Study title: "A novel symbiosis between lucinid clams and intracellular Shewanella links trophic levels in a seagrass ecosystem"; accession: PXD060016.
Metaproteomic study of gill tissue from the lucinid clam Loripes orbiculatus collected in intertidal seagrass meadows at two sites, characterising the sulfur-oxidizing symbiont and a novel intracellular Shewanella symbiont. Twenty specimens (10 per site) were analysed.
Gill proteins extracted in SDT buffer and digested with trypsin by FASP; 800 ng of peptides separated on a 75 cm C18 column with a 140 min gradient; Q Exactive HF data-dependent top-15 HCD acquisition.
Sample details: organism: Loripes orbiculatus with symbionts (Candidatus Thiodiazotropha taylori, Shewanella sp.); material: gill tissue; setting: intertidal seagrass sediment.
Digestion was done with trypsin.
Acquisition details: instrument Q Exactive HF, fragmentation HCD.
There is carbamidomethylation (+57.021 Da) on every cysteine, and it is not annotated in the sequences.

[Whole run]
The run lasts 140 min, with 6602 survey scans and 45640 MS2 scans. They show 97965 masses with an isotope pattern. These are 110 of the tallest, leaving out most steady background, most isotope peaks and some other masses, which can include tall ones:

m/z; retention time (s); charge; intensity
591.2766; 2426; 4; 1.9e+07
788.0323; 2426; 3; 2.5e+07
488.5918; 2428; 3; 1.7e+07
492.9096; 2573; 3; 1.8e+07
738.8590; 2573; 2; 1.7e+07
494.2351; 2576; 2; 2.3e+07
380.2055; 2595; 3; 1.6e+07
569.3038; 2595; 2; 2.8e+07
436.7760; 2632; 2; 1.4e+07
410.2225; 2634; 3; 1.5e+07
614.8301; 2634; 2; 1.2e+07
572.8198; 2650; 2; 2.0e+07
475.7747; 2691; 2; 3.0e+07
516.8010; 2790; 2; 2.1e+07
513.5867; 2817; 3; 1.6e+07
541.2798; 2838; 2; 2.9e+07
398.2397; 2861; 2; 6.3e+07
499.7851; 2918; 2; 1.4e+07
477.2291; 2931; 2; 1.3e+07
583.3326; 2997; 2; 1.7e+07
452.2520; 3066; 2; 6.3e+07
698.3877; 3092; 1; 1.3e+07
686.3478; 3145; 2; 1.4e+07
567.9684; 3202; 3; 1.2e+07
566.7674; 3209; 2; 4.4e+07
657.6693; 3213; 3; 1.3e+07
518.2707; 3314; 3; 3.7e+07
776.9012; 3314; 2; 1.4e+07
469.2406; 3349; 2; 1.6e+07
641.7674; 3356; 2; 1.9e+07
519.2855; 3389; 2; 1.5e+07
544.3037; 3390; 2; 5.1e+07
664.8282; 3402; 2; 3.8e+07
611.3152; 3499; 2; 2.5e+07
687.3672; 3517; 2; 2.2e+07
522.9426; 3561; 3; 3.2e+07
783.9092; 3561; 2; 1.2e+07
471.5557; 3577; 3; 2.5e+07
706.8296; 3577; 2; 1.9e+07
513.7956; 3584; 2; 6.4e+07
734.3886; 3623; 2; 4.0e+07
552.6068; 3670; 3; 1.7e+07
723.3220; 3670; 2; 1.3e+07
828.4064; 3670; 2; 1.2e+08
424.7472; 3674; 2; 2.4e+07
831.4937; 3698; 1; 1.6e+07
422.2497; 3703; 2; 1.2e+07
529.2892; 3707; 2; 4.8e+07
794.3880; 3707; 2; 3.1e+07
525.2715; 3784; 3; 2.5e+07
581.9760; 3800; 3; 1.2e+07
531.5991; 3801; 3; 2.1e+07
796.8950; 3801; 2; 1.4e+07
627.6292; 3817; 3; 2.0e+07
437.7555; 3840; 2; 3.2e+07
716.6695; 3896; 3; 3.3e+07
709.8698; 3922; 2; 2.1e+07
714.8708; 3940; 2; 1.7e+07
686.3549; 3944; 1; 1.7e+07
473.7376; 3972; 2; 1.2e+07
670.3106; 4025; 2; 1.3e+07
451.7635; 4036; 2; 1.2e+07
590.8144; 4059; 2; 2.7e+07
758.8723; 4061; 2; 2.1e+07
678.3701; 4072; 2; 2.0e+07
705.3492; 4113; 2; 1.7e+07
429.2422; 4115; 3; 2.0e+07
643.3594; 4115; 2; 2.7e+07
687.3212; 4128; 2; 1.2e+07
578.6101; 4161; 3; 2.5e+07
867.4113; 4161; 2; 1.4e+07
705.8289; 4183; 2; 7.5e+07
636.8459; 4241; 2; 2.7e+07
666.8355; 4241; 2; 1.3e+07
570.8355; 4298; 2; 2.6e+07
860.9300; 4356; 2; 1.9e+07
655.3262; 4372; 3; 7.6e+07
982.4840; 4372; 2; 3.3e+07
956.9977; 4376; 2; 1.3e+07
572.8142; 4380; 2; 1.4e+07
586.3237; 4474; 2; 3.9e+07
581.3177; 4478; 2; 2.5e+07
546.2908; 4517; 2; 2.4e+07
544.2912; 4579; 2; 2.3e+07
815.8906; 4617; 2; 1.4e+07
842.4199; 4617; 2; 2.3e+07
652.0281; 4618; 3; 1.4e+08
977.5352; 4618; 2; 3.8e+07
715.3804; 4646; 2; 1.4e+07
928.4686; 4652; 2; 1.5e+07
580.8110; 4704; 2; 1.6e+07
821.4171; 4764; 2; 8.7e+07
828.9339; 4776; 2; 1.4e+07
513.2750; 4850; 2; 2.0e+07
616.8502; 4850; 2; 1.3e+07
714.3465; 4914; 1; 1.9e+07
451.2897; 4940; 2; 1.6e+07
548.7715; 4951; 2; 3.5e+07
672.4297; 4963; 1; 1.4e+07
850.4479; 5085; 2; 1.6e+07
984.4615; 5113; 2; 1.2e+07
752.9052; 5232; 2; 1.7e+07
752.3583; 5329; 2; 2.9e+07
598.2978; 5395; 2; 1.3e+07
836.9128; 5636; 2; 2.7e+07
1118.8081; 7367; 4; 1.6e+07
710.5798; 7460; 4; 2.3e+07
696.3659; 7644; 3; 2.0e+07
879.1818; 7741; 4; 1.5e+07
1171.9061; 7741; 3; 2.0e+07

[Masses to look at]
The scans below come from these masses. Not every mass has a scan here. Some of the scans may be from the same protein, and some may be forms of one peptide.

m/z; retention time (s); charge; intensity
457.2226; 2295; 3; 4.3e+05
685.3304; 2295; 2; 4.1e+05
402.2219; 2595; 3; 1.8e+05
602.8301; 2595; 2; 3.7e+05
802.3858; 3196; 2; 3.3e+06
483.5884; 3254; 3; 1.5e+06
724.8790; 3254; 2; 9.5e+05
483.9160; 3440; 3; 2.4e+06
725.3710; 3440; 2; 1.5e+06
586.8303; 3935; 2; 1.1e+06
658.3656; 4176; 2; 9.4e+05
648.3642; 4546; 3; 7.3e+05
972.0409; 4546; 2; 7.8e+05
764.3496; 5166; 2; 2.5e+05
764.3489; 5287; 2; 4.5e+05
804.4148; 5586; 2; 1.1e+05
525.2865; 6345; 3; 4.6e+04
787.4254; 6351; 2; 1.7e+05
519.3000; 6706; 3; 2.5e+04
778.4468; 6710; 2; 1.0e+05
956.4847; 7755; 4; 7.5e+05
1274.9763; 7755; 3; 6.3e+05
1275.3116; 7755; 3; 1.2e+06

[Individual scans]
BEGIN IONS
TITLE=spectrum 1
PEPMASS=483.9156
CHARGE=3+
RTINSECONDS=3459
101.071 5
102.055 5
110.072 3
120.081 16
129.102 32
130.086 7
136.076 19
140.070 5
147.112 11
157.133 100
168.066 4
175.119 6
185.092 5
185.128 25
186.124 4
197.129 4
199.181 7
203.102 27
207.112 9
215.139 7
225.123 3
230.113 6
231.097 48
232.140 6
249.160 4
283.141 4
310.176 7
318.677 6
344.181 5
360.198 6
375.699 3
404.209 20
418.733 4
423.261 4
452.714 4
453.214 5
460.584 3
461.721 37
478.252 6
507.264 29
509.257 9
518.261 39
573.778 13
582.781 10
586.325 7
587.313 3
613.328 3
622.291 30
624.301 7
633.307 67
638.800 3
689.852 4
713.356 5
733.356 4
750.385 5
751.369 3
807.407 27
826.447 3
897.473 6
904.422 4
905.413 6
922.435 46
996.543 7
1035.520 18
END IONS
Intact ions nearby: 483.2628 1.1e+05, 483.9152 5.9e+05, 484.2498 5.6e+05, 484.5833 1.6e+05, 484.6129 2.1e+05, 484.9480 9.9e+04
Best match: AITELN[Deamidated]GKDFQGR (prob. 0.99)
Source protein: RNA-binding protein (JAZ07_10870, A0A9E4KDN9, Candidatus Thiodiazotropha)
Annotation:
* 157.13 = a2
* 633.31 = y11²⁺
* 231.10 = internal-TE
* 922.44 = y8
* 518.26 = y9²⁺
* 461.72 = y8²⁺
* 622.29 = y5
* 507.26 = y4
* 203.10 = internal-TE-CO
* 807.41 = y7
* 185.13 = b2
* 404.21 = y7²⁺
* 1035.52 = y9
* 120.08 = imm. F
* 573.78 = y10-H2O²⁺
* 582.78 = y10²⁺
* 509.26 = y9-H2O²⁺
* 215.14 = internal-IT
* 624.30 = y11-H2O²⁺
* 360.20 = y3
* 232.14 = y2
* 175.12 = y1
* 905.41 = y8-NH3
* 344.18 = internal-ITE
* 101.07 = imm. Q
* 750.39 = y6
* 102.06 = imm. E
* 453.21 = y8-NH3²⁺
* 452.71 = y8-H2O²⁺
* 904.42 = y8-H2O
* 186.12 = internal-GK
* 689.85 = y12²⁺
* 197.13 = internal-IT-H2O
* 733.36 = y6-NH3
* 375.70 = y6²⁺

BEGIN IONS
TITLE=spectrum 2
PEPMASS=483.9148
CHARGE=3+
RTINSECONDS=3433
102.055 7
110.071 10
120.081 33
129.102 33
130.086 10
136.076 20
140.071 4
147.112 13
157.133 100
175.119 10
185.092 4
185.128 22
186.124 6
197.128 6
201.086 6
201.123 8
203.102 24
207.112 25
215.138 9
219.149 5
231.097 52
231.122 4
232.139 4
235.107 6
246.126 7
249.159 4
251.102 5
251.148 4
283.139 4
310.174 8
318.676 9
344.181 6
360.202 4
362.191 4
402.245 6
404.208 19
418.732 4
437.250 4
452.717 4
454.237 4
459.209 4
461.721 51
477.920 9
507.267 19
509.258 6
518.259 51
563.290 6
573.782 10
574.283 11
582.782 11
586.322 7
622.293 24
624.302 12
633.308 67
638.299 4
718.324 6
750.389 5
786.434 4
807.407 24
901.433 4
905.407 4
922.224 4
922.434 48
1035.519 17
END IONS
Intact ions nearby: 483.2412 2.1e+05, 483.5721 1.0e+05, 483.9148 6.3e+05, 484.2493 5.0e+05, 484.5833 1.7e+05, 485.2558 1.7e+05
Same precursor as scan 1 and at about the same time. Shared peaks include that scan's y7, y7²⁺, y8, y8²⁺, y9, y9²⁺, y10²⁺ and y11²⁺.
Best match: AITELN[Deamidated]GKDFQGR (prob. 0.99)
Source protein: RNA-binding protein (JAZ07_10870, A0A9E4KDN9, Candidatus Thiodiazotropha)
Annotation:
* 157.13 = a2
* 633.31 = y11²⁺
* 231.10 = internal-TE
* 518.26 = y9²⁺
* 461.72 = y8²⁺
* 922.43 = y8
* 120.08 = imm. F
* 622.29 = y5
* 807.41 = y7
* 203.10 = internal-TE-CO
* 185.13 = b2
* 507.27 = y4
* 404.21 = y7²⁺
* 1035.52 = y9
* 624.30 = y11-H2O²⁺
* 582.78 = y10²⁺
* 574.28 = y10-H2O²⁺+i
* 573.78 = y10-H2O²⁺
* 175.12 = y1
* 215.14 = internal-IT
* 102.06 = imm. E
* 186.12 = internal-GK
* 197.13 = internal-IT-H2O
* 509.26 = y9-H2O²⁺
* 344.18 = internal-ITE
* 750.39 = y6
* 905.41 = y8-NH3
* 360.20 = y3
* 232.14 = y2
* 452.72 = y8-H2O²⁺
* 459.21 = internal-TELN[Deamidated]

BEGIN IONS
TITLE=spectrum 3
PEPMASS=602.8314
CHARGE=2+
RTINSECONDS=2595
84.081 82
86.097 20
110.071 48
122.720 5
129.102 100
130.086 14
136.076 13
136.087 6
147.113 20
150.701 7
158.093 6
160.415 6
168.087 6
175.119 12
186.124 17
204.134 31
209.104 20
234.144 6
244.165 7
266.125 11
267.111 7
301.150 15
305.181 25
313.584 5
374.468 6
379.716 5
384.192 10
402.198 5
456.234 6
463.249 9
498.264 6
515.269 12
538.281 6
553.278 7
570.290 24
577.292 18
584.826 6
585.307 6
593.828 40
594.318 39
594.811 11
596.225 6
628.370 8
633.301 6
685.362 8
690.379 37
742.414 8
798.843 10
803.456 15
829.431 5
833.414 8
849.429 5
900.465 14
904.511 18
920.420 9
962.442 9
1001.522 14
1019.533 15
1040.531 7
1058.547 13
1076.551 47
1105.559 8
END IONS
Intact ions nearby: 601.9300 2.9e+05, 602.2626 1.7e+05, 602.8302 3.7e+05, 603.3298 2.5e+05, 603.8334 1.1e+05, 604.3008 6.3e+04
Best match: KGDTILNSATGK (prob. 0.99)
Source protein: Elongation factor G (fusA_2, A0A380A9Q4, Shewanella algae)
Annotation:
* 129.10 = y1-H2O
* 84.08 = imm. K-NH3
* 1076.55 = y11
* 593.83 = prec-H2O²⁺
* 594.32 = prec-NH3²⁺
* 690.38 = y7
* 204.13 = y2
* 305.18 = y3
* 147.11 = y1
* 86.10 = imm. L/I
* 904.51 = y9
* 577.29 = y6
* 186.12 = b2
* 301.15 = b3
* 1019.53 = y10
* 803.46 = y8
* 900.47 = b9
* 130.09 = y1-NH3
* 1001.52 = b10
* 1058.55 = b11
* 384.19 = b4-H2O
* 463.25 = y5
* 628.37 = b6
* 742.41 = b7
* 1040.53 = b11-H2O
* 498.26 = b5-NH3
* 829.43 = b8
* 402.20 = b4

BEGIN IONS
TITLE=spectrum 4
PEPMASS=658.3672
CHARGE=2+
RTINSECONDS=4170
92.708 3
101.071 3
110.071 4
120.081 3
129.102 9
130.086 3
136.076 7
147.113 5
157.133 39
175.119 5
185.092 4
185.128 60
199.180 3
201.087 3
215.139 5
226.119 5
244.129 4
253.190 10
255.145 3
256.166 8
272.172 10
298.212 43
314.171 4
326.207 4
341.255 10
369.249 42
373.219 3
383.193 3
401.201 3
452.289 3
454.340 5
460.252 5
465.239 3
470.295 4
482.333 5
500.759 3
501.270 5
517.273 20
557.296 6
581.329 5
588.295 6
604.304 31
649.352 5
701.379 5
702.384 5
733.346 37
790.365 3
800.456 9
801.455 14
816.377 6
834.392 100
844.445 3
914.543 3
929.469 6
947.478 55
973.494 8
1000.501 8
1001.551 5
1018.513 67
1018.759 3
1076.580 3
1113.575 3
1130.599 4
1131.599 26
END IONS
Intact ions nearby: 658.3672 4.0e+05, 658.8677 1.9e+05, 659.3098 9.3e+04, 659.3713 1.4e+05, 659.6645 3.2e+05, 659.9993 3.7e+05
Best match: AIIALTESGSTPR (prob. 0.99)
Annotation:
* 834.39 = y8
* 1018.51 = y10
* 185.13 = b2
* 947.48 = y9
* 298.21 = b3
* 369.25 = b4
* 157.13 = a2
* 733.35 = y7
* 604.30 = y6
* 1131.60 = y11
* 517.27 = y5
* 272.17 = y2
* 341.26 = a4
* 1000.50 = y10-H2O
* 929.47 = y9-H2O
* 816.38 = y8-H2O
* 557.30 = y11-H2O²⁺
* 482.33 = b5
* 215.14 = internal-LT
* 175.12 = y1
* 649.35 = prec-H2O²⁺
* 460.25 = y4
* 454.34 = a5
* 465.24 = y9-H2O²⁺
* 373.22 = y3
* 500.76 = y10-H2O²⁺
* 255.15 = y2-NH3

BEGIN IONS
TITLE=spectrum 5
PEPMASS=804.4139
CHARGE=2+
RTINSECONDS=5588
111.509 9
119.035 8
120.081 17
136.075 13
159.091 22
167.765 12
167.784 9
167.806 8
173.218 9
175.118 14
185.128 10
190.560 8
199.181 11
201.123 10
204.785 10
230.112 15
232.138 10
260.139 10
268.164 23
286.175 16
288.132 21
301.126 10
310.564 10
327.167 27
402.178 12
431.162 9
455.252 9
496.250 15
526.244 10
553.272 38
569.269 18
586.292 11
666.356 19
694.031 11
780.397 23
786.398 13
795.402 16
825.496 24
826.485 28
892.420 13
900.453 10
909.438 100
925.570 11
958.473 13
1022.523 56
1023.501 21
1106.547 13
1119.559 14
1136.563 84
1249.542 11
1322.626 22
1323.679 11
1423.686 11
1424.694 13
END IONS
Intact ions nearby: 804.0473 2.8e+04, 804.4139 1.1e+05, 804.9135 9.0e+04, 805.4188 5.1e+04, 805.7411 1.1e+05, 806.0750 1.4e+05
Best match: IATWNLENLGTYGR (prob. 0.99)
Source protein: Endonuclease/exonuclease/phosphatase family protein (JAZ07_15405, A0A9E4KEQ9, Candidatus Thiodiazotropha)
Annotation:
* 909.44 = y8
* 1136.56 = y10
* 1022.52 = y9
* 553.27 = y5
* 780.40 = y7
* 268.16 = b3-H2O
* 159.09 = imm. W
* 288.13 = internal-TW
* 666.36 = y6
* 569.27 = b5-NH3
* 795.40 = prec-H2O²⁺
* 286.18 = b3
* 496.25 = y4
* 175.12 = y1
* 1424.69 = y12+i
* 136.08 = imm. Y
* 892.42 = y8-NH3
* 402.18 = internal-TWN
* 1423.69 = y12
* 586.29 = b5
* 260.14 = internal-TW-CO
* 185.13 = b2
* 232.14 = y2
* 301.13 = internal-WN

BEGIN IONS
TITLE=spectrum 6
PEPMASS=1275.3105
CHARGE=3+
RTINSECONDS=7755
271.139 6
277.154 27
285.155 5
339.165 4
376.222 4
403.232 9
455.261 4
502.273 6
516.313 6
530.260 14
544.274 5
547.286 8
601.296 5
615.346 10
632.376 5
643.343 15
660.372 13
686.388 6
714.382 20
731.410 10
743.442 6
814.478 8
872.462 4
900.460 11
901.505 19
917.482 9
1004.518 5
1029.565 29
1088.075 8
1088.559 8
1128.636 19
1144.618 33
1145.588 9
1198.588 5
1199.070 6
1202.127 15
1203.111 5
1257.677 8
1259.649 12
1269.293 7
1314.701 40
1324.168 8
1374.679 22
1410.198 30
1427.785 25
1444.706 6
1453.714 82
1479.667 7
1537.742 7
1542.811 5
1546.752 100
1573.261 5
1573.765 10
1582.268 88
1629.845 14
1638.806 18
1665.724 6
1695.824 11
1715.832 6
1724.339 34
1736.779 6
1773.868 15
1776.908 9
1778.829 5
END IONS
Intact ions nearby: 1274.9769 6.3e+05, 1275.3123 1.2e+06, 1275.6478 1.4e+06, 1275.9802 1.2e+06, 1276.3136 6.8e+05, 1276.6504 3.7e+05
Best match: LYVGNLAWSATEDDIRELFSDIGEVQSANLILDR isolated at M+1 (prob. 0.99)
Source protein: RNA-binding protein (JAZ07_10870, A0A9E4KDN9, Candidatus Thiodiazotropha)
Annotation:
* 1546.75 = y27²⁺
* 1582.27 = y28²⁺
* 1453.71 = y26²⁺
* 1314.70 = y12
* 1724.34 = y31²⁺
* 1144.62 = y20²⁺
* 1410.20 = y25²⁺
* 1029.57 = y9
* 277.15 = b2
* 1427.79 = y13
* 1374.68 = y24²⁺
* 714.38 = b7-NH3
* 901.51 = y8
* 1128.64 = y10
* 1638.81 = y29²⁺
* 1773.87 = y32²⁺
* 643.34 = b6-NH3
* 1202.13 = y21²⁺
* 1629.85 = y15
* 530.26 = b5-NH3
* 660.37 = b6
* 1259.65 = y22²⁺
* 1695.82 = y30²⁺
* 900.46 = b8-NH3
* 731.41 = b7
* 1573.77 = y28-NH3²⁺
* 403.23 = y3
* 917.48 = b8
* 1776.91 = y16
* 1257.68 = y11
* 1324.17 = y23²⁺
* 1088.08 = y19²⁺
* 547.29 = b5
* 814.48 = y7
* 1269.29 = prec-NH3³⁺
* 1537.74 = y27-H2O²⁺
* 516.31 = y4
* 1444.71 = y26-H2O²⁺
* 743.44 = y6
* 271.14 = internal-VGN
* 1715.83 = y31-NH3²⁺
* 632.38 = a6
* 1198.59 = b21²⁺
* 1542.81 = y14
* 1004.52 = b9
* 285.16 = internal-GNL
* 1573.26 = y28-H2O²⁺
* 376.22 = b3

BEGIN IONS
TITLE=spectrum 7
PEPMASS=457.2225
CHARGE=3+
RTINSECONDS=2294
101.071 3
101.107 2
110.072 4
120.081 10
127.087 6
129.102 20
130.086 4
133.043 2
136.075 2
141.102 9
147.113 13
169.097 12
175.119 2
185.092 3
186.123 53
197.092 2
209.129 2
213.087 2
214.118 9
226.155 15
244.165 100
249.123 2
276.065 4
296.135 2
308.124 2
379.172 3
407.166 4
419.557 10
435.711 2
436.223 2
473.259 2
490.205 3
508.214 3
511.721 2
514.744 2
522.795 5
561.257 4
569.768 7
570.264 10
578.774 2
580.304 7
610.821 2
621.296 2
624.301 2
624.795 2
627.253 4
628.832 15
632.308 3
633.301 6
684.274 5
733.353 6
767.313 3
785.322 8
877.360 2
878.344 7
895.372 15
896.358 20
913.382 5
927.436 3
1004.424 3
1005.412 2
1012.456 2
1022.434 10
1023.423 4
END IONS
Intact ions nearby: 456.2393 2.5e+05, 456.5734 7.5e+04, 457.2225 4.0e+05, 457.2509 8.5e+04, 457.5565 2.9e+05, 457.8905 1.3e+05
Best match: NVQTGHTLCDPK (prob. 0.99)
Source protein: Elongation factor G (fusA_2, A0A380A9Q4, Shewanella algae)
Annotation:
* 244.17 = y2
* 186.12 = a2
* 129.10 = y1-H2O
* 226.16 = y2-H2O
* 147.11 = y1
* 570.26 = y10-NH3²⁺
* 214.12 = b2
* 569.77 = y10-H2O²⁺
* 733.35 = y6
* 110.07 = imm. H
* 130.09 = y1-NH3
* 276.07 = internal-CD
* 101.07 = imm. Q
* 927.44 = y8
* 632.31 = y5
* 185.09 = internal-DP-CO
* 514.74 = y9²⁺
* 213.09 = internal-DP
* 101.11 = imm. K
* 296.14 = internal-TGH
* 435.71 = y7²⁺
* 133.04 = imm. C(cam)
* 578.77 = y10²⁺
* 197.09 = b2-NH3

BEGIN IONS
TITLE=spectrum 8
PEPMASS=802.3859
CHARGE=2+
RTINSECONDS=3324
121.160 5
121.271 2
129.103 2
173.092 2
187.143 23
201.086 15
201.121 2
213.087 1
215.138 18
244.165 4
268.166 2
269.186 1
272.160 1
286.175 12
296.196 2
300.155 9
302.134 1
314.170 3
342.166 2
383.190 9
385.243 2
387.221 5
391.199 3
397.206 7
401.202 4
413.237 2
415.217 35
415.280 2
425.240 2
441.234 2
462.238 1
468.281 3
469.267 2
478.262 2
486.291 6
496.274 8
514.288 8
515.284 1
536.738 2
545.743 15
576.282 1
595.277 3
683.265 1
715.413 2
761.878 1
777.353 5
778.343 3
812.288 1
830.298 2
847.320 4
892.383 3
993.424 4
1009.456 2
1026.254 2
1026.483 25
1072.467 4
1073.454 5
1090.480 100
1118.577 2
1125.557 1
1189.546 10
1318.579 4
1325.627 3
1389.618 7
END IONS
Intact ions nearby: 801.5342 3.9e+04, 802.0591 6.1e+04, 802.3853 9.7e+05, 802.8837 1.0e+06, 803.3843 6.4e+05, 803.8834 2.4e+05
Best match: unassigned

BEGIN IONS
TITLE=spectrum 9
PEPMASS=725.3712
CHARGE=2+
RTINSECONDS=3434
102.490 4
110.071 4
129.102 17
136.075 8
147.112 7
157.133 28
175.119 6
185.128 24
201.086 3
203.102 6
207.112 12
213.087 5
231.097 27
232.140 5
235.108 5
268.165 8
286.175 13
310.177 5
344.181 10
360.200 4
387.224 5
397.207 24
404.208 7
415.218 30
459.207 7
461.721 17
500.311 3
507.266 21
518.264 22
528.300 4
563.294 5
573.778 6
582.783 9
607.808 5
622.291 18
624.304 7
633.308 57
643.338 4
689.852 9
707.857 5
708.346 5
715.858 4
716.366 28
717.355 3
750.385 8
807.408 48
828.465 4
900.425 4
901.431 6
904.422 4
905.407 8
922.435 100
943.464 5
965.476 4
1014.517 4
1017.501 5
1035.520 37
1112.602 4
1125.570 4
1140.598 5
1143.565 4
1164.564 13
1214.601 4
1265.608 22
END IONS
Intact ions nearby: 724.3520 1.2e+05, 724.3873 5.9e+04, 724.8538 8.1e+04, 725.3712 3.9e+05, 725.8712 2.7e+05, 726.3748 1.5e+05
The same neutral mass as scan 1, at another charge and at about the same time. Shared peaks include that scan's y7²⁺, y8, y8²⁺, y9, y9²⁺, y10²⁺, y11²⁺ and y12²⁺.
Best match: AITELN[Deamidated]GKDFQGR (prob. 0.99)
Source protein: RNA-binding protein (JAZ07_10870, A0A9E4KDN9, Candidatus Thiodiazotropha)
Annotation:
* 922.44 = y8
* 633.31 = y11²⁺
* 807.41 = y7
* 1035.52 = y9
* 415.22 = b4
* 716.37 = prec-H2O²⁺
* 157.13 = a2
* 231.10 = internal-TE
* 397.21 = b4-H2O
* 185.13 = b2
* 518.26 = y9²⁺
* 1265.61 = y11
* 507.27 = y4
* 622.29 = y5
* 461.72 = y8²⁺
* 1164.56 = y10
* 286.18 = b3
* 344.18 = internal-ITE
* 689.85 = y12²⁺
* 582.78 = y10²⁺
* 750.39 = y6
* 268.17 = b3-H2O
* 905.41 = y8-NH3
* 459.21 = internal-TELN[Deamidated]
* 624.30 = y11-H2O²⁺
* 404.21 = y7²⁺
* 203.10 = internal-TE-CO
* 175.12 = y1
* 573.78 = y10-H2O²⁺
* 943.46 = b9
* 213.09 = internal-TE-H2O
* 1017.50 = y9-H2O
* 387.22 = a4
* 232.14 = y2
* 360.20 = y3
* 904.42 = y8-H2O
* 528.30 = b5

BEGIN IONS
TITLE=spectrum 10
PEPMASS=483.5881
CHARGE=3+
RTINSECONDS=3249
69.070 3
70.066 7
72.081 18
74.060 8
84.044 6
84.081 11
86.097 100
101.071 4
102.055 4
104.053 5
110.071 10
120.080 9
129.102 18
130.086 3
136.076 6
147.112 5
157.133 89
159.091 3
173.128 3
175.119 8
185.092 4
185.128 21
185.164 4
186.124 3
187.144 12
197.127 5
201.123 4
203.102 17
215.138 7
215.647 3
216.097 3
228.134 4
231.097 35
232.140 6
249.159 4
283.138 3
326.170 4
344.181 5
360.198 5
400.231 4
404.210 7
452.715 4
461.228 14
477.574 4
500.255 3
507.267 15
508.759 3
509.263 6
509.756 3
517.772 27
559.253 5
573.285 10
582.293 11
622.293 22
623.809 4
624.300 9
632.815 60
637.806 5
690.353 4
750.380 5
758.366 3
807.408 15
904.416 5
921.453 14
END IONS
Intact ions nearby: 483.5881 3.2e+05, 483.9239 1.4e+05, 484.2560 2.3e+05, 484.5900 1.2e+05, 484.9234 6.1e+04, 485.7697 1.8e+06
Compared with scan 2, the neutral mass is about 0.98 Da lighter. Recurring here: that scan's y1, y2, y3, y4, y5, y6, y7 and y7²⁺. Shifted by that mass, divided by the ion's charge: that scan's y8 to 921.45, y8²⁺ to 461.23, y9²⁺ to 517.77, y10²⁺ to 582.29, y11²⁺ to 632.82.
Best match: AITELNGKDFQGR (prob. 0.99)
Source protein: RNA-binding protein (JAZ07_10870, A0A9E4KDN9, Candidatus Thiodiazotropha)
Annotation:
* 86.10 = imm. L/I
* 157.13 = a2
* 632.82 = y11²⁺
* 231.10 = internal-TE
* 517.77 = y9²⁺
* 622.29 = y5
* 185.13 = b2
* 203.10 = internal-TE-CO
* 807.41 = y7
* 507.27 = y4
* 461.23 = y8²⁺
* 921.45 = y8
* 187.14 = internal-IT-CO
* 582.29 = y10²⁺
* 84.08 = imm. K-NH3
* 573.29 = y10-H2O²⁺
* 120.08 = imm. F
* 624.30 = y11-NH3²⁺
* 175.12 = y1
* 74.06 = imm. T
* 404.21 = y7²⁺
* 215.14 = internal-IT
* 509.26 = y9-NH3²⁺
* 84.04 = imm. E-H2O
* 232.14 = y2
* 197.13 = internal-IT-H2O
* 344.18 = internal-ITE
* 360.20 = y3
* 750.38 = y6
* 904.42 = y8-NH3
* 452.72 = y8-NH3²⁺
* 623.81 = y11-H2O²⁺
* 228.13 = internal-LN
* 102.06 = imm. E
* 101.07 = imm. Q
* 326.17 = internal-ITE-H2O
* 186.12 = internal-GK

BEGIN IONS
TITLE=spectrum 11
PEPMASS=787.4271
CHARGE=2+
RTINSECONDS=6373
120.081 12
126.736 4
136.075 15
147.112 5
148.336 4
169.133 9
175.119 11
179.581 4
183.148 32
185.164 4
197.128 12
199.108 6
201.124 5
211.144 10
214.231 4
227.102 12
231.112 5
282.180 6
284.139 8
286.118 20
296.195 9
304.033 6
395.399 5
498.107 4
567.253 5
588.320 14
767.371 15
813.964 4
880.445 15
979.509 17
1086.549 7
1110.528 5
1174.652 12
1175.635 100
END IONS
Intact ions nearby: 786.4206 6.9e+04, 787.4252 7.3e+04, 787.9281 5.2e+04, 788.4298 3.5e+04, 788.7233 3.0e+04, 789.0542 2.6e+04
Best match: GMPIPVVITVYNDR (prob. 0.99)
Source protein: Large ribosomal subunit protein uL11 (rplK, A0A2T3GWI2, Shewanella algae)
Annotation:
* 1175.64 = y10
* 183.15 = internal-PI-CO
* 286.12 = b3
* 979.51 = y8
* 136.08 = imm. Y
* 880.45 = y7
* 767.37 = y6
* 588.32 = y10²⁺
* 197.13 = internal-PV
* 175.12 = y1
* 211.14 = internal-PI
* 169.13 = internal-PV-CO
* 296.20 = internal-PVV
* 567.25 = y4
* 201.12 = internal-TV

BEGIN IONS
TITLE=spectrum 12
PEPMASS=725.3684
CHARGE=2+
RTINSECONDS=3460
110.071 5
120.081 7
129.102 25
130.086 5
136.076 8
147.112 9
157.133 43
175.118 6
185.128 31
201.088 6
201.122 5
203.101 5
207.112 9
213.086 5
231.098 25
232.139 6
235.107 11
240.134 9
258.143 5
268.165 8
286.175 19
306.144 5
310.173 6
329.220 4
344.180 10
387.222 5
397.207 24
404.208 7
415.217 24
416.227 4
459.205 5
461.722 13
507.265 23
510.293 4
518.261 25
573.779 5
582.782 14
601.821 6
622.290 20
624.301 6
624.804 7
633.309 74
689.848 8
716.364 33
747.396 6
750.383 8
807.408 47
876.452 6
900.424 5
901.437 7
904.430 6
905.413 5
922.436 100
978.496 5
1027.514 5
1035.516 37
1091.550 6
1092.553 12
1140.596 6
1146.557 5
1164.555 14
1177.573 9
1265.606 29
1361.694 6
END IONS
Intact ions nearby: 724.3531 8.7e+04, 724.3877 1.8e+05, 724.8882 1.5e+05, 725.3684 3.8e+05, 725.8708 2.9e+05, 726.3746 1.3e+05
The same neutral mass as scan 2, in a different charge state and at about the same time. The peaks in common include scan 2's y7, y7²⁺, y8, y8²⁺, y9, y9²⁺, y10²⁺ and y11²⁺.
Best match: AITELN[Deamidated]GKDFQGR (prob. 0.99)
Source protein: RNA-binding protein (JAZ07_10870, A0A9E4KDN9, Candidatus Thiodiazotropha)
Annotation:
* 922.44 = y8
* 633.31 = y11²⁺
* 807.41 = y7
* 157.13 = a2
* 1035.52 = y9
* 716.36 = prec-H2O²⁺
* 185.13 = b2
* 1265.61 = y11
* 231.10 = internal-TE
* 518.26 = y9²⁺
* 397.21 = b4-H2O
* 415.22 = b4
* 507.27 = y4
* 622.29 = y5
* 286.18 = b3
* 582.78 = y10²⁺
* 1164.56 = y10
* 461.72 = y8²⁺
* 344.18 = internal-ITE
* 750.38 = y6
* 268.17 = b3-H2O
* 689.85 = y12²⁺
* 624.80 = y11-H2O²⁺+i
* 120.08 = imm. F
* 404.21 = y7²⁺
* 904.43 = y8-H2O
* 232.14 = y2
* 175.12 = y1
* 624.30 = y11-H2O²⁺
* 213.09 = internal-TE-H2O
* 459.21 = internal-TELN[Deamidated]
* 203.10 = internal-TE-CO
* 905.41 = y8-NH3
* 573.78 = y10-H2O²⁺
* 387.22 = a4
* 1146.56 = y10-H2O
* 510.29 = b5-H2O

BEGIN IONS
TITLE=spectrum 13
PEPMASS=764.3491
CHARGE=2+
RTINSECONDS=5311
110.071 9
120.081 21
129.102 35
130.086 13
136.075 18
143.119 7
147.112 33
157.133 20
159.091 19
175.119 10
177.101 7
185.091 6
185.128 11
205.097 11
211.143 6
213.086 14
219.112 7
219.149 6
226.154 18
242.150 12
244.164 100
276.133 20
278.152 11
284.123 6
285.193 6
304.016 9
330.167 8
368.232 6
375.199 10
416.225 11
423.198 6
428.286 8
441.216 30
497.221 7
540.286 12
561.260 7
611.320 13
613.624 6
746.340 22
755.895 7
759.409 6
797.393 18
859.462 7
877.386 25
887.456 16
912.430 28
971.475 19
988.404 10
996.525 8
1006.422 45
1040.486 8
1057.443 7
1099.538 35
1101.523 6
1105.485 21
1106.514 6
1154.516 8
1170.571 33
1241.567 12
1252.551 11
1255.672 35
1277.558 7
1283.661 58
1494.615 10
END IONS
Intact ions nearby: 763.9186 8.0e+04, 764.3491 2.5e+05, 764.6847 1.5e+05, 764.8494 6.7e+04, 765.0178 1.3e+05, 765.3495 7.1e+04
Best match: GFAFVEMGQADAER (prob. 0.99)
Source protein: RNA-binding protein (JAZ07_10870, A0A9E4KDN9, Candidatus Thiodiazotropha)
Annotation:
* 1006.42 = y9
* 877.39 = y8
* 746.34 = y7
* 120.08 = imm. F
* 1105.49 = y10
* 276.13 = b3
* 205.10 = b2
* 1252.55 = y11
* 175.12 = y1
* 988.40 = y9-H2O
* 375.20 = y3
* 177.10 = a2
* 561.26 = y5
* 423.20 = b4

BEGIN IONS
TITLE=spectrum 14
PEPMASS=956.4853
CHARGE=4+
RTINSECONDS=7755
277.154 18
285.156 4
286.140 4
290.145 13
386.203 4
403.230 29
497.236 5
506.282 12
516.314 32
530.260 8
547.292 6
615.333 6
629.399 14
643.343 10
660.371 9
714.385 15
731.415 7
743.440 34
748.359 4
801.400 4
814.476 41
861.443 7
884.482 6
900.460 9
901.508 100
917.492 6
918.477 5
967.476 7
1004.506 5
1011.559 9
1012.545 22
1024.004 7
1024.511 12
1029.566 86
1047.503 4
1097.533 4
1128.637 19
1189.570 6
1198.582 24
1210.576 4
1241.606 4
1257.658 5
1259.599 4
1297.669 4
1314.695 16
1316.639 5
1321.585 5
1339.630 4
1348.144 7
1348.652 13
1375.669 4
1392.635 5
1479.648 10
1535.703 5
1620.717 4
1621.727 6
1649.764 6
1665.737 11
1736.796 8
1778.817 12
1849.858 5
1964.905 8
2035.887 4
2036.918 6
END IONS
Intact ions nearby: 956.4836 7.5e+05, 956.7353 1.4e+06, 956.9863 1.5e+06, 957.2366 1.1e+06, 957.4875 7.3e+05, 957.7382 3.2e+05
Best match: LYVGNLAWSATEDDIRELFSDIGEVQSANLILDR (prob. 0.99)
Source protein: RNA-binding protein (JAZ07_10870, A0A9E4KDN9, Candidatus Thiodiazotropha)
Annotation:
* 901.51 = y8
* 1029.57 = y9
* 814.48 = y7
* 743.44 = y6
* 516.31 = y4
* 403.23 = y3
* 1198.58 = b21²⁺
* 1012.55 = y9-NH3
* 1128.64 = y10
* 277.15 = b2
* 1314.70 = y12
* 714.39 = y13²⁺
* 629.40 = y5
* 1348.65 = b24²⁺+i
* 290.15 = y2
* 506.28 = y9-H2O²⁺
* 1024.51 = b18²⁺+i
* 643.34 = b6-NH3
* 1011.56 = y9-H2O
* 900.46 = b8-NH3
* 660.37 = b6
* 530.26 = b5-NH3
* 731.42 = b7
* 967.48 = b17²⁺
* 1348.14 = b24²⁺
* 1024.00 = b18²⁺
* 547.29 = b5
* 917.49 = b8
* 1189.57 = b21-H2O²⁺
* 884.48 = y8-NH3
* 1535.70 = b14
* 1257.66 = y11
* 1004.51 = b9
* 1297.67 = y12-NH3
* 1097.53 = b19²⁺
* 1339.63 = b24-NH3²⁺
* 286.14 = internal-DIG
* 386.20 = y3-NH3
* 285.16 = internal-GNL

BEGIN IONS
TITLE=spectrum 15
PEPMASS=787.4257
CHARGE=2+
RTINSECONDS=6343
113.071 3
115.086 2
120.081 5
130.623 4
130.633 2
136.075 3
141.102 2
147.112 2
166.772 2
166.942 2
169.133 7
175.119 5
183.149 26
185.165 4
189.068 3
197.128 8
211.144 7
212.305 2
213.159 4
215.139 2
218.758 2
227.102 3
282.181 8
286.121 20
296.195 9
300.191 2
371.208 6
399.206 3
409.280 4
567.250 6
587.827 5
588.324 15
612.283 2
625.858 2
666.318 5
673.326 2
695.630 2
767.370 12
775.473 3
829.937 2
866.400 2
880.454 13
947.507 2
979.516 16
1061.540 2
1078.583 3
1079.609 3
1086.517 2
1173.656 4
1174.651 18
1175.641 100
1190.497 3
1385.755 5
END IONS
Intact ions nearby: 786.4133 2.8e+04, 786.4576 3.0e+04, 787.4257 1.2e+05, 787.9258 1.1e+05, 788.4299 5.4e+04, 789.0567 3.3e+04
Same precursor as scan 11 and at about the same time. Recurring here: that scan's b3, y1, y4, y6, y7, y8, y10 and y10²⁺.
Best match: GMPIPVVITVYNDR (prob. 0.99)
Source protein: Large ribosomal subunit protein uL11 (rplK, A0A2T3GWI2, Shewanella algae)
Annotation:
* 1175.64 = y10
* 183.15 = internal-PI-CO
* 286.12 = b3
* 979.52 = y8
* 588.32 = y10²⁺
* 880.45 = y7
* 767.37 = y6
* 296.20 = internal-PVV
* 197.13 = internal-PV
* 211.14 = internal-PI
* 169.13 = internal-PV-CO
* 567.25 = y4
* 371.21 = a4
* 175.12 = y1
* 1385.76 = y12
* 666.32 = y5
* 409.28 = internal-IPVV
* 185.17 = internal-VI-CO
* 213.16 = internal-VI
* 189.07 = b2
* 399.21 = b4
* 1078.58 = y9
* 136.08 = imm. Y
* 215.14 = internal-IT

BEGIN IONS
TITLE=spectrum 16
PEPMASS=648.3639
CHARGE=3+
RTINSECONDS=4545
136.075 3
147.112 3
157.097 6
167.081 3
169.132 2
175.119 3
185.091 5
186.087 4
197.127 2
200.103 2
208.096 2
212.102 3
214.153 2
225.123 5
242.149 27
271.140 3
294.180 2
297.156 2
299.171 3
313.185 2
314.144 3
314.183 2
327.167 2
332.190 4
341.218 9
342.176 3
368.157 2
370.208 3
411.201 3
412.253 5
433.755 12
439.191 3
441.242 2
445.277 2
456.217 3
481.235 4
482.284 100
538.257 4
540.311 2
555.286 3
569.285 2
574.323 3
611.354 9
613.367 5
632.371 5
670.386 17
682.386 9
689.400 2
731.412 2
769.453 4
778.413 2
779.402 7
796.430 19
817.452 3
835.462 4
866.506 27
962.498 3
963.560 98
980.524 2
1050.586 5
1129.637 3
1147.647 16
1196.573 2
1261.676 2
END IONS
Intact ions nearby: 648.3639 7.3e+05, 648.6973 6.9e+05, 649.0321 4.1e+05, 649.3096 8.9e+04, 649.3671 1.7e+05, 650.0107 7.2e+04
Best match: LQVAAGAANPSPPVGPALGQK (prob. 0.99)
Source protein: Large ribosomal subunit protein uL11 (rplK, A0A2T3GWI2, Shewanella algae)
Annotation:
* 482.28 = y10²⁺
* 963.56 = y10
* 866.51 = y9
* 242.15 = b2
* 796.43 = b9
* 670.39 = y7
* 1147.65 = y12
* 433.76 = y9²⁺
* 611.35 = b7
* 341.22 = b3
* 682.39 = b8
* 779.40 = b9-NH3
* 157.10 = internal-VG
* 1050.59 = y11
* 613.37 = y6
* 225.12 = b2-NH3
* 412.25 = b4
* 185.09 = internal-PS
* 769.45 = y8
* 186.09 = internal-AN
* 332.19 = y3
* 574.32 = y12²⁺
* 271.14 = internal-AAGA
* 147.11 = y1
* 370.21 = internal-QVAA
* 212.10 = internal-NP
* 962.50 = b11-H2O
* 167.08 = internal-PS-H2O
* 299.17 = internal-QVA
* 1129.64 = y12-H2O
* 314.14 = internal-GAAN
* 294.18 = internal-PPV
* 778.41 = b9-H2O
* 169.13 = internal-PV-CO
* 314.18 = y3-H2O
* 214.15 = a2
* 445.28 = y4
* 1261.68 = y13
* 540.31 = b6
* 197.13 = internal-PV
* 200.10 = internal-AAG
* 980.52 = b11

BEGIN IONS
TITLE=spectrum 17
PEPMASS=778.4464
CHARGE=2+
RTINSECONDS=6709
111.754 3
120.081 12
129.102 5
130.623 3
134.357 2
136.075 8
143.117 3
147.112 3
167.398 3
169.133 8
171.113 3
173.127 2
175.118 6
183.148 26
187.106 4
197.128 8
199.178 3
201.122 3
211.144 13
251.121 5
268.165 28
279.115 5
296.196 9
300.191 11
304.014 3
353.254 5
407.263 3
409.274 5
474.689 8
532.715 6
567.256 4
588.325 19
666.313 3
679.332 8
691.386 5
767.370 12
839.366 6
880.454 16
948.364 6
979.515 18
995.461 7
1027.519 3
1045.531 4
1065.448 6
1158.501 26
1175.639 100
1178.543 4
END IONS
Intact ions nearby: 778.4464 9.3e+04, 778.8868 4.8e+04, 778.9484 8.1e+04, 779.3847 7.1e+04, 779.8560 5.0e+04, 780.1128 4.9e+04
Best match: GLPIPVVITVYNDR (prob. 0.99)
Source protein: Large ribosomal subunit protein uL11 (rplK, A0A9E4U5K2, Candidatus Thiodiazotropha)
Annotation:
* 1175.64 = y10
* 268.17 = b3
* 183.15 = internal-LP-CO
* 588.33 = y10²⁺
* 979.52 = y8
* 880.45 = y7
* 211.14 = internal-LP
* 767.37 = y6
* 296.20 = internal-PVV
* 197.13 = internal-PV
* 169.13 = internal-PV-CO
* 136.08 = imm. Y
* 175.12 = y1
* 567.26 = y4
* 143.12 = a2
* 201.12 = internal-TV
* 407.26 = internal-PIPV
* 171.11 = b2
* 666.31 = y5
* 173.13 = internal-TV-CO

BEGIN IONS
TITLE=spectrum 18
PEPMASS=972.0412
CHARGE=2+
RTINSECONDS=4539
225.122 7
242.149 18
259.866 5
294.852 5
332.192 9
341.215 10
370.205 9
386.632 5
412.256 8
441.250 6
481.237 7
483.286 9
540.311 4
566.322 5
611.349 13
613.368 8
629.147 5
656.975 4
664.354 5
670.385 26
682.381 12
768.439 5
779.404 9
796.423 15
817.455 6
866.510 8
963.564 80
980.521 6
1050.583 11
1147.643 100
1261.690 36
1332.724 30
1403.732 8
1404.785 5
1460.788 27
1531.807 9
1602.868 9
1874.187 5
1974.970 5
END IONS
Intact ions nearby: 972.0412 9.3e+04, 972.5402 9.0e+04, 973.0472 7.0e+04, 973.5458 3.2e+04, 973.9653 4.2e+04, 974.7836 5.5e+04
Same neutral mass as scan 16, at another charge and at about the same time. Recurring here: scan 16's y3, y6, y7, y9, y10, y11, y12 and y13.
Best match: LQVAAGAANPSPPVGPALGQK (prob. 0.99)
Source protein: Large ribosomal subunit protein uL11 (rplK, A0A2T3GWI2, Shewanella algae)
Annotation:
* 1147.64 = y12
* 963.56 = y10
* 1261.69 = y13
* 1332.72 = y14
* 1460.79 = y16
* 670.39 = y7
* 242.15 = b2
* 796.42 = b9
* 611.35 = b7
* 682.38 = b8
* 1050.58 = y11
* 341.22 = b3
* 1531.81 = y17
* 779.40 = b9-NH3
* 332.19 = y3
* 483.29 = b5
* 1602.87 = y18
* 370.21 = internal-QVAA
* 412.26 = b4
* 613.37 = y6
* 866.51 = y9
* 225.12 = b2-NH3
* 980.52 = b11
* 768.44 = a9
* 540.31 = b6

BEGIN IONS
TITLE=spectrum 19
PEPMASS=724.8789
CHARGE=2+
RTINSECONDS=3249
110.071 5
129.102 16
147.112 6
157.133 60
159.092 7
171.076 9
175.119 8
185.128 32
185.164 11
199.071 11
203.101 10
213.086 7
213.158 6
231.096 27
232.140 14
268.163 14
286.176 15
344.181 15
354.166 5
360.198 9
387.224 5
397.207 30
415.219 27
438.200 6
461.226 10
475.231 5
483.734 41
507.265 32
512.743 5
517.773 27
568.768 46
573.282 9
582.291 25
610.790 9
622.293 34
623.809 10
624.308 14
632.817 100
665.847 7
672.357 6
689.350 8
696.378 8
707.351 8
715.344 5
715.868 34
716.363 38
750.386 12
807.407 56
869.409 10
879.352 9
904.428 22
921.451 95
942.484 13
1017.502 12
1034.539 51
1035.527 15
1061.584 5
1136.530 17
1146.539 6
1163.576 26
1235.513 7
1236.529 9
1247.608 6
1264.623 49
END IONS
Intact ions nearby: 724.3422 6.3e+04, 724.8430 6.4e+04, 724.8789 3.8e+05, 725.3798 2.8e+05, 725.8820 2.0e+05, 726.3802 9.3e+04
Same neutral mass as scan 10, in a different charge state and at about the same time. The peaks in common include scan 10's y5, y6, y7, y8, y8²⁺, y9²⁺, y10²⁺ and y11²⁺.
Best match: AITELNGKDFQGR (prob. 0.99)
Source protein: RNA-binding protein (JAZ07_10870, A0A9E4KDN9, Candidatus Thiodiazotropha)
Annotation:
* 632.82 = y11²⁺
* 921.45 = y8
* 157.13 = a2
* 807.41 = y7
* 1034.54 = y9
* 1264.62 = y11
* 716.36 = prec-NH3²⁺
* 715.87 = prec-H2O²⁺
* 622.29 = y5
* 507.27 = y4
* 185.13 = b2
* 397.21 = b4-H2O
* 517.77 = y9²⁺
* 415.22 = b4
* 231.10 = internal-TE
* 1163.58 = y10
* 582.29 = y10²⁺
* 904.43 = y8-NH3
* 344.18 = internal-ITE
* 286.18 = b3
* 232.14 = y2
* 268.16 = b3-H2O
* 624.31 = y11-NH3²⁺
* 942.48 = b9
* 750.39 = y6
* 1017.50 = y9-NH3
* 203.10 = internal-TE-CO
* 461.23 = y8²⁺
* 623.81 = y11-H2O²⁺
* 573.28 = y10-H2O²⁺
* 360.20 = y3
* 689.35 = y12²⁺
* 175.12 = y1
* 213.09 = internal-TE-H2O
* 1146.54 = y10-NH3
* 1247.61 = y11-NH3
* 387.22 = a4

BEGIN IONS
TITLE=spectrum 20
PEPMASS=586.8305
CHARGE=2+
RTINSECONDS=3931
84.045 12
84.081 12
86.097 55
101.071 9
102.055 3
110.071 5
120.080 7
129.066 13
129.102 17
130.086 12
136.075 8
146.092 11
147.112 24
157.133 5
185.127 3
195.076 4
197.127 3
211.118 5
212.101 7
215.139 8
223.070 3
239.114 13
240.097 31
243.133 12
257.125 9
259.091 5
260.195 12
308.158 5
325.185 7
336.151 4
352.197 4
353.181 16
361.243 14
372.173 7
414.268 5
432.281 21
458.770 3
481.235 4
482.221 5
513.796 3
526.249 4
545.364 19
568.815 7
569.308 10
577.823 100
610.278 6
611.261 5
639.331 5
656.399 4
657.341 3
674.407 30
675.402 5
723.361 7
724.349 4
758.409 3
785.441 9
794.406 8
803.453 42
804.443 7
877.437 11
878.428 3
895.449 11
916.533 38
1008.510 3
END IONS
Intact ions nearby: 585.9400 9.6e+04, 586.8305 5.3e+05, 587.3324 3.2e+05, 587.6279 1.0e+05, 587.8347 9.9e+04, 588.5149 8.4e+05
Best match: QQLEEIATIK (prob. 0.99)
Source protein: Large ribosomal subunit protein uL11 (rplK, A0A9E4U5K2, Candidatus Thiodiazotropha)
Annotation:
* 577.82 = prec-H2O²⁺
* 86.10 = imm. L/I
* 803.45 = y7
* 916.53 = y8
* 240.10 = b2-NH3
* 674.41 = y6
* 147.11 = y1
* 432.28 = y4
* 545.36 = y5
* 129.10 = y1-H2O
* 353.18 = b3-NH3
* 361.24 = y3
* 239.11 = b2-H2O
* 243.13 = internal-LE
* 130.09 = y1-NH3
* 84.05 = imm. E-H2O
* 84.08 = imm. K-NH3
* 260.20 = y2
* 895.45 = b8-H2O
* 785.44 = y7-H2O
* 257.13 = b2
* 101.07 = a1
* 215.14 = internal-TI
* 794.41 = b7-H2O
* 372.17 = internal-LEE
* 723.36 = b6-H2O
* 610.28 = b5-H2O
* 259.09 = internal-EE
* 157.13 = internal-IA-CO
* 611.26 = b5-NH3
* 482.22 = b4-NH3
* 414.27 = y4-H2O
* 724.35 = b6-NH3
* 656.40 = y6-H2O
* 481.24 = b4-H2O
* 352.20 = b3-H2O
* 197.13 = internal-TI-H2O
* 513.80 = y9-H2O²⁺
* 185.13 = internal-IA
* 102.06 = imm. E
* 458.77 = y8²⁺

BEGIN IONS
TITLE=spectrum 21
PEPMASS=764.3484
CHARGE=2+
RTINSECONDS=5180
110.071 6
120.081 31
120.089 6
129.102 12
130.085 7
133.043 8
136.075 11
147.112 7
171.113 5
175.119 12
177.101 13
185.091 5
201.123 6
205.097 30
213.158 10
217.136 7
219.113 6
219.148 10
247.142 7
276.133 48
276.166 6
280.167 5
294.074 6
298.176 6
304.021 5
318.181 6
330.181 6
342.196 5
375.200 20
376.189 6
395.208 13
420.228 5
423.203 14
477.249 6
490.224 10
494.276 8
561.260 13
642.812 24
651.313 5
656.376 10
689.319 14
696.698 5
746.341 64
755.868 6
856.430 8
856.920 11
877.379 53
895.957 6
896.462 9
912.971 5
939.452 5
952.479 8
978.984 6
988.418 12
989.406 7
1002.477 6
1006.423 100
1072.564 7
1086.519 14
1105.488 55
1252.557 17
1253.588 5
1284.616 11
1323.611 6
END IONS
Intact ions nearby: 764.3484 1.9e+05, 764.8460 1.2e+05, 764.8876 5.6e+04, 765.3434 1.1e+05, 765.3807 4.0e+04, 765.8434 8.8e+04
The same precursor as scan 13, but 2 min earlier. Shared peaks include scan 13's y1, y3, y5, y7, y8, y9, y10 and y11.
Best match: GFAFVEMGQADAER (prob. 0.99)
Source protein: RNA-binding protein (JAZ07_10870, A0A9E4KDN9, Candidatus Thiodiazotropha)
Annotation:
* 1006.42 = y9
* 746.34 = y7
* 1105.49 = y10
* 877.38 = y8
* 276.13 = b3
* 120.08 = imm. F
* 205.10 = b2
* 375.20 = y3
* 1252.56 = y11
* 689.32 = y6
* 423.20 = b4
* 395.21 = a4
* 177.10 = a2
* 561.26 = y5
* 988.42 = y9-H2O
* 175.12 = y1
* 219.15 = internal-FV-CO
* 490.22 = y4
* 989.41 = y9-NH3
* 247.14 = internal-FV
* 1323.61 = y12
* 219.11 = internal-FA
* 318.18 = internal-AFV
* 651.31 = b6

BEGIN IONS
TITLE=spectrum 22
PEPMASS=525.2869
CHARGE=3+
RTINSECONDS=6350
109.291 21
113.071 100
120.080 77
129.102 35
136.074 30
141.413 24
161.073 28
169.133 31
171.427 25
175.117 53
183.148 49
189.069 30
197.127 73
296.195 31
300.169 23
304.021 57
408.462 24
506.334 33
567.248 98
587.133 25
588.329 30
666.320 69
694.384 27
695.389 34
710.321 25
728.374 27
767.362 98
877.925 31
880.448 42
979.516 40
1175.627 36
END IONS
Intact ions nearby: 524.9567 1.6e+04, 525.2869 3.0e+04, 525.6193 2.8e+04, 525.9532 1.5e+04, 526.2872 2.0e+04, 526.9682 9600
Same neutral mass as scan 11, at another charge and at about the same time. The peaks in common include scan 11's y1, y4, y6, y7, y8, y10 and y10²⁺.
Best match: GMPIPVVITVYNDR (prob. 0.99)
Source protein: Large ribosomal subunit protein uL11 (rplK, A0A2T3GWI2, Shewanella algae)
Annotation:
* 767.36 = y6
* 567.25 = y4
* 197.13 = internal-PV
* 666.32 = y5
* 175.12 = y1
* 880.45 = y7
* 979.52 = y8
* 1175.63 = y10
* 506.33 = internal-PIPVV
* 169.13 = internal-PV-CO
* 296.20 = internal-PVV
* 588.33 = y10²⁺
* 136.07 = imm. Y
* 189.07 = b2
* 161.07 = a2
* 694.38 = b7

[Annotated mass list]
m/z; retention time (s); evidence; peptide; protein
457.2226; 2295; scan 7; NVQTGHTLCDPK; Elongation factor G (A0A380A9Q4)
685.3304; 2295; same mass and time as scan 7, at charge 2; NVQTGHTLCDPK; Elongation factor G (A0A380A9Q4)
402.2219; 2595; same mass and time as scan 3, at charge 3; KGDTILNSATGK; Elongation factor G (A0A380A9Q4)
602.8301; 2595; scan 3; KGDTILNSATGK; Elongation factor G (A0A380A9Q4)
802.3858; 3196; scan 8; not assigned; -
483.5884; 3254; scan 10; AITELNGKDFQGR; RNA-binding protein (A0A9E4KDN9)
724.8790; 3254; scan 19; AITELNGKDFQGR; RNA-binding protein (A0A9E4KDN9)
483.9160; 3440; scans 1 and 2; AITELN[Deamidated]GKDFQGR; RNA-binding protein (A0A9E4KDN9)
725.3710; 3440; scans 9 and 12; AITELN[Deamidated]GKDFQGR; RNA-binding protein (A0A9E4KDN9)
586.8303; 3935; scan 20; QQLEEIATIK; rplK
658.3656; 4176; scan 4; AIIALTESGSTPR; -
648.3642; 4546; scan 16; LQVAAGAANPSPPVGPALGQK; rplK
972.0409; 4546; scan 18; LQVAAGAANPSPPVGPALGQK; rplK
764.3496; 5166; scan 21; GFAFVEMGQADAER; RNA-binding protein (A0A9E4KDN9)
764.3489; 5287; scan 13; GFAFVEMGQADAER; RNA-binding protein (A0A9E4KDN9)
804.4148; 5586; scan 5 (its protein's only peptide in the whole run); IATWNLENLGTYGR; Endonuclease/exonuclease/phosphatase family protein (A0A9E4KEQ9) (rests on one peptide)
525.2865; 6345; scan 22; GMPIPVVITVYNDR; rplK
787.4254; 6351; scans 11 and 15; GMPIPVVITVYNDR; rplK
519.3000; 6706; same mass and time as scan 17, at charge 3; GLPIPVVITVYNDR; rplK
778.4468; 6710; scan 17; GLPIPVVITVYNDR; rplK
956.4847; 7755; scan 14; LYVGNLAWSATEDDIRELFSDIGEVQSANLILDR; RNA-binding protein (A0A9E4KDN9)
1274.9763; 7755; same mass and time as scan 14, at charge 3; LYVGNLAWSATEDDIRELFSDIGEVQSANLILDR; RNA-binding protein (A0A9E4KDN9)
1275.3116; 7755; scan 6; LYVGNLAWSATEDDIRELFSDIGEVQSANLILDR isolated at M+1; RNA-binding protein (A0A9E4KDN9)

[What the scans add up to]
- Scans 1, 2, 6, 9, 10, 12, 13, 14, 19 and 21: 3 peptides of RNA-binding protein (JAZ07_10870, A0A9E4KDN9, Candidatus Thiodiazotropha). These scans cover residues 4-37 and 44-70 of its 94 residues.
- Scans 3 and 7: 2 peptides of Elongation factor G (fusA_2, A0A380A9Q4, Shewanella algae). These scans cover residues 335-346 and 380-391 of its 696 residues.
- Scans 11, 15, 16, 18 and 22: 2 peptides of Large ribosomal subunit protein uL11 (rplK, A0A2T3GWI2, Shewanella algae). These scans cover residues 11-31 and 52-65 of its 142 residues.
- Scans 17 and 20: 2 peptides of Large ribosomal subunit protein uL11 (rplK, A0A9E4U5K2, Candidatus Thiodiazotropha). These scans cover residues 52-65 and 104-113 of its 144 residues.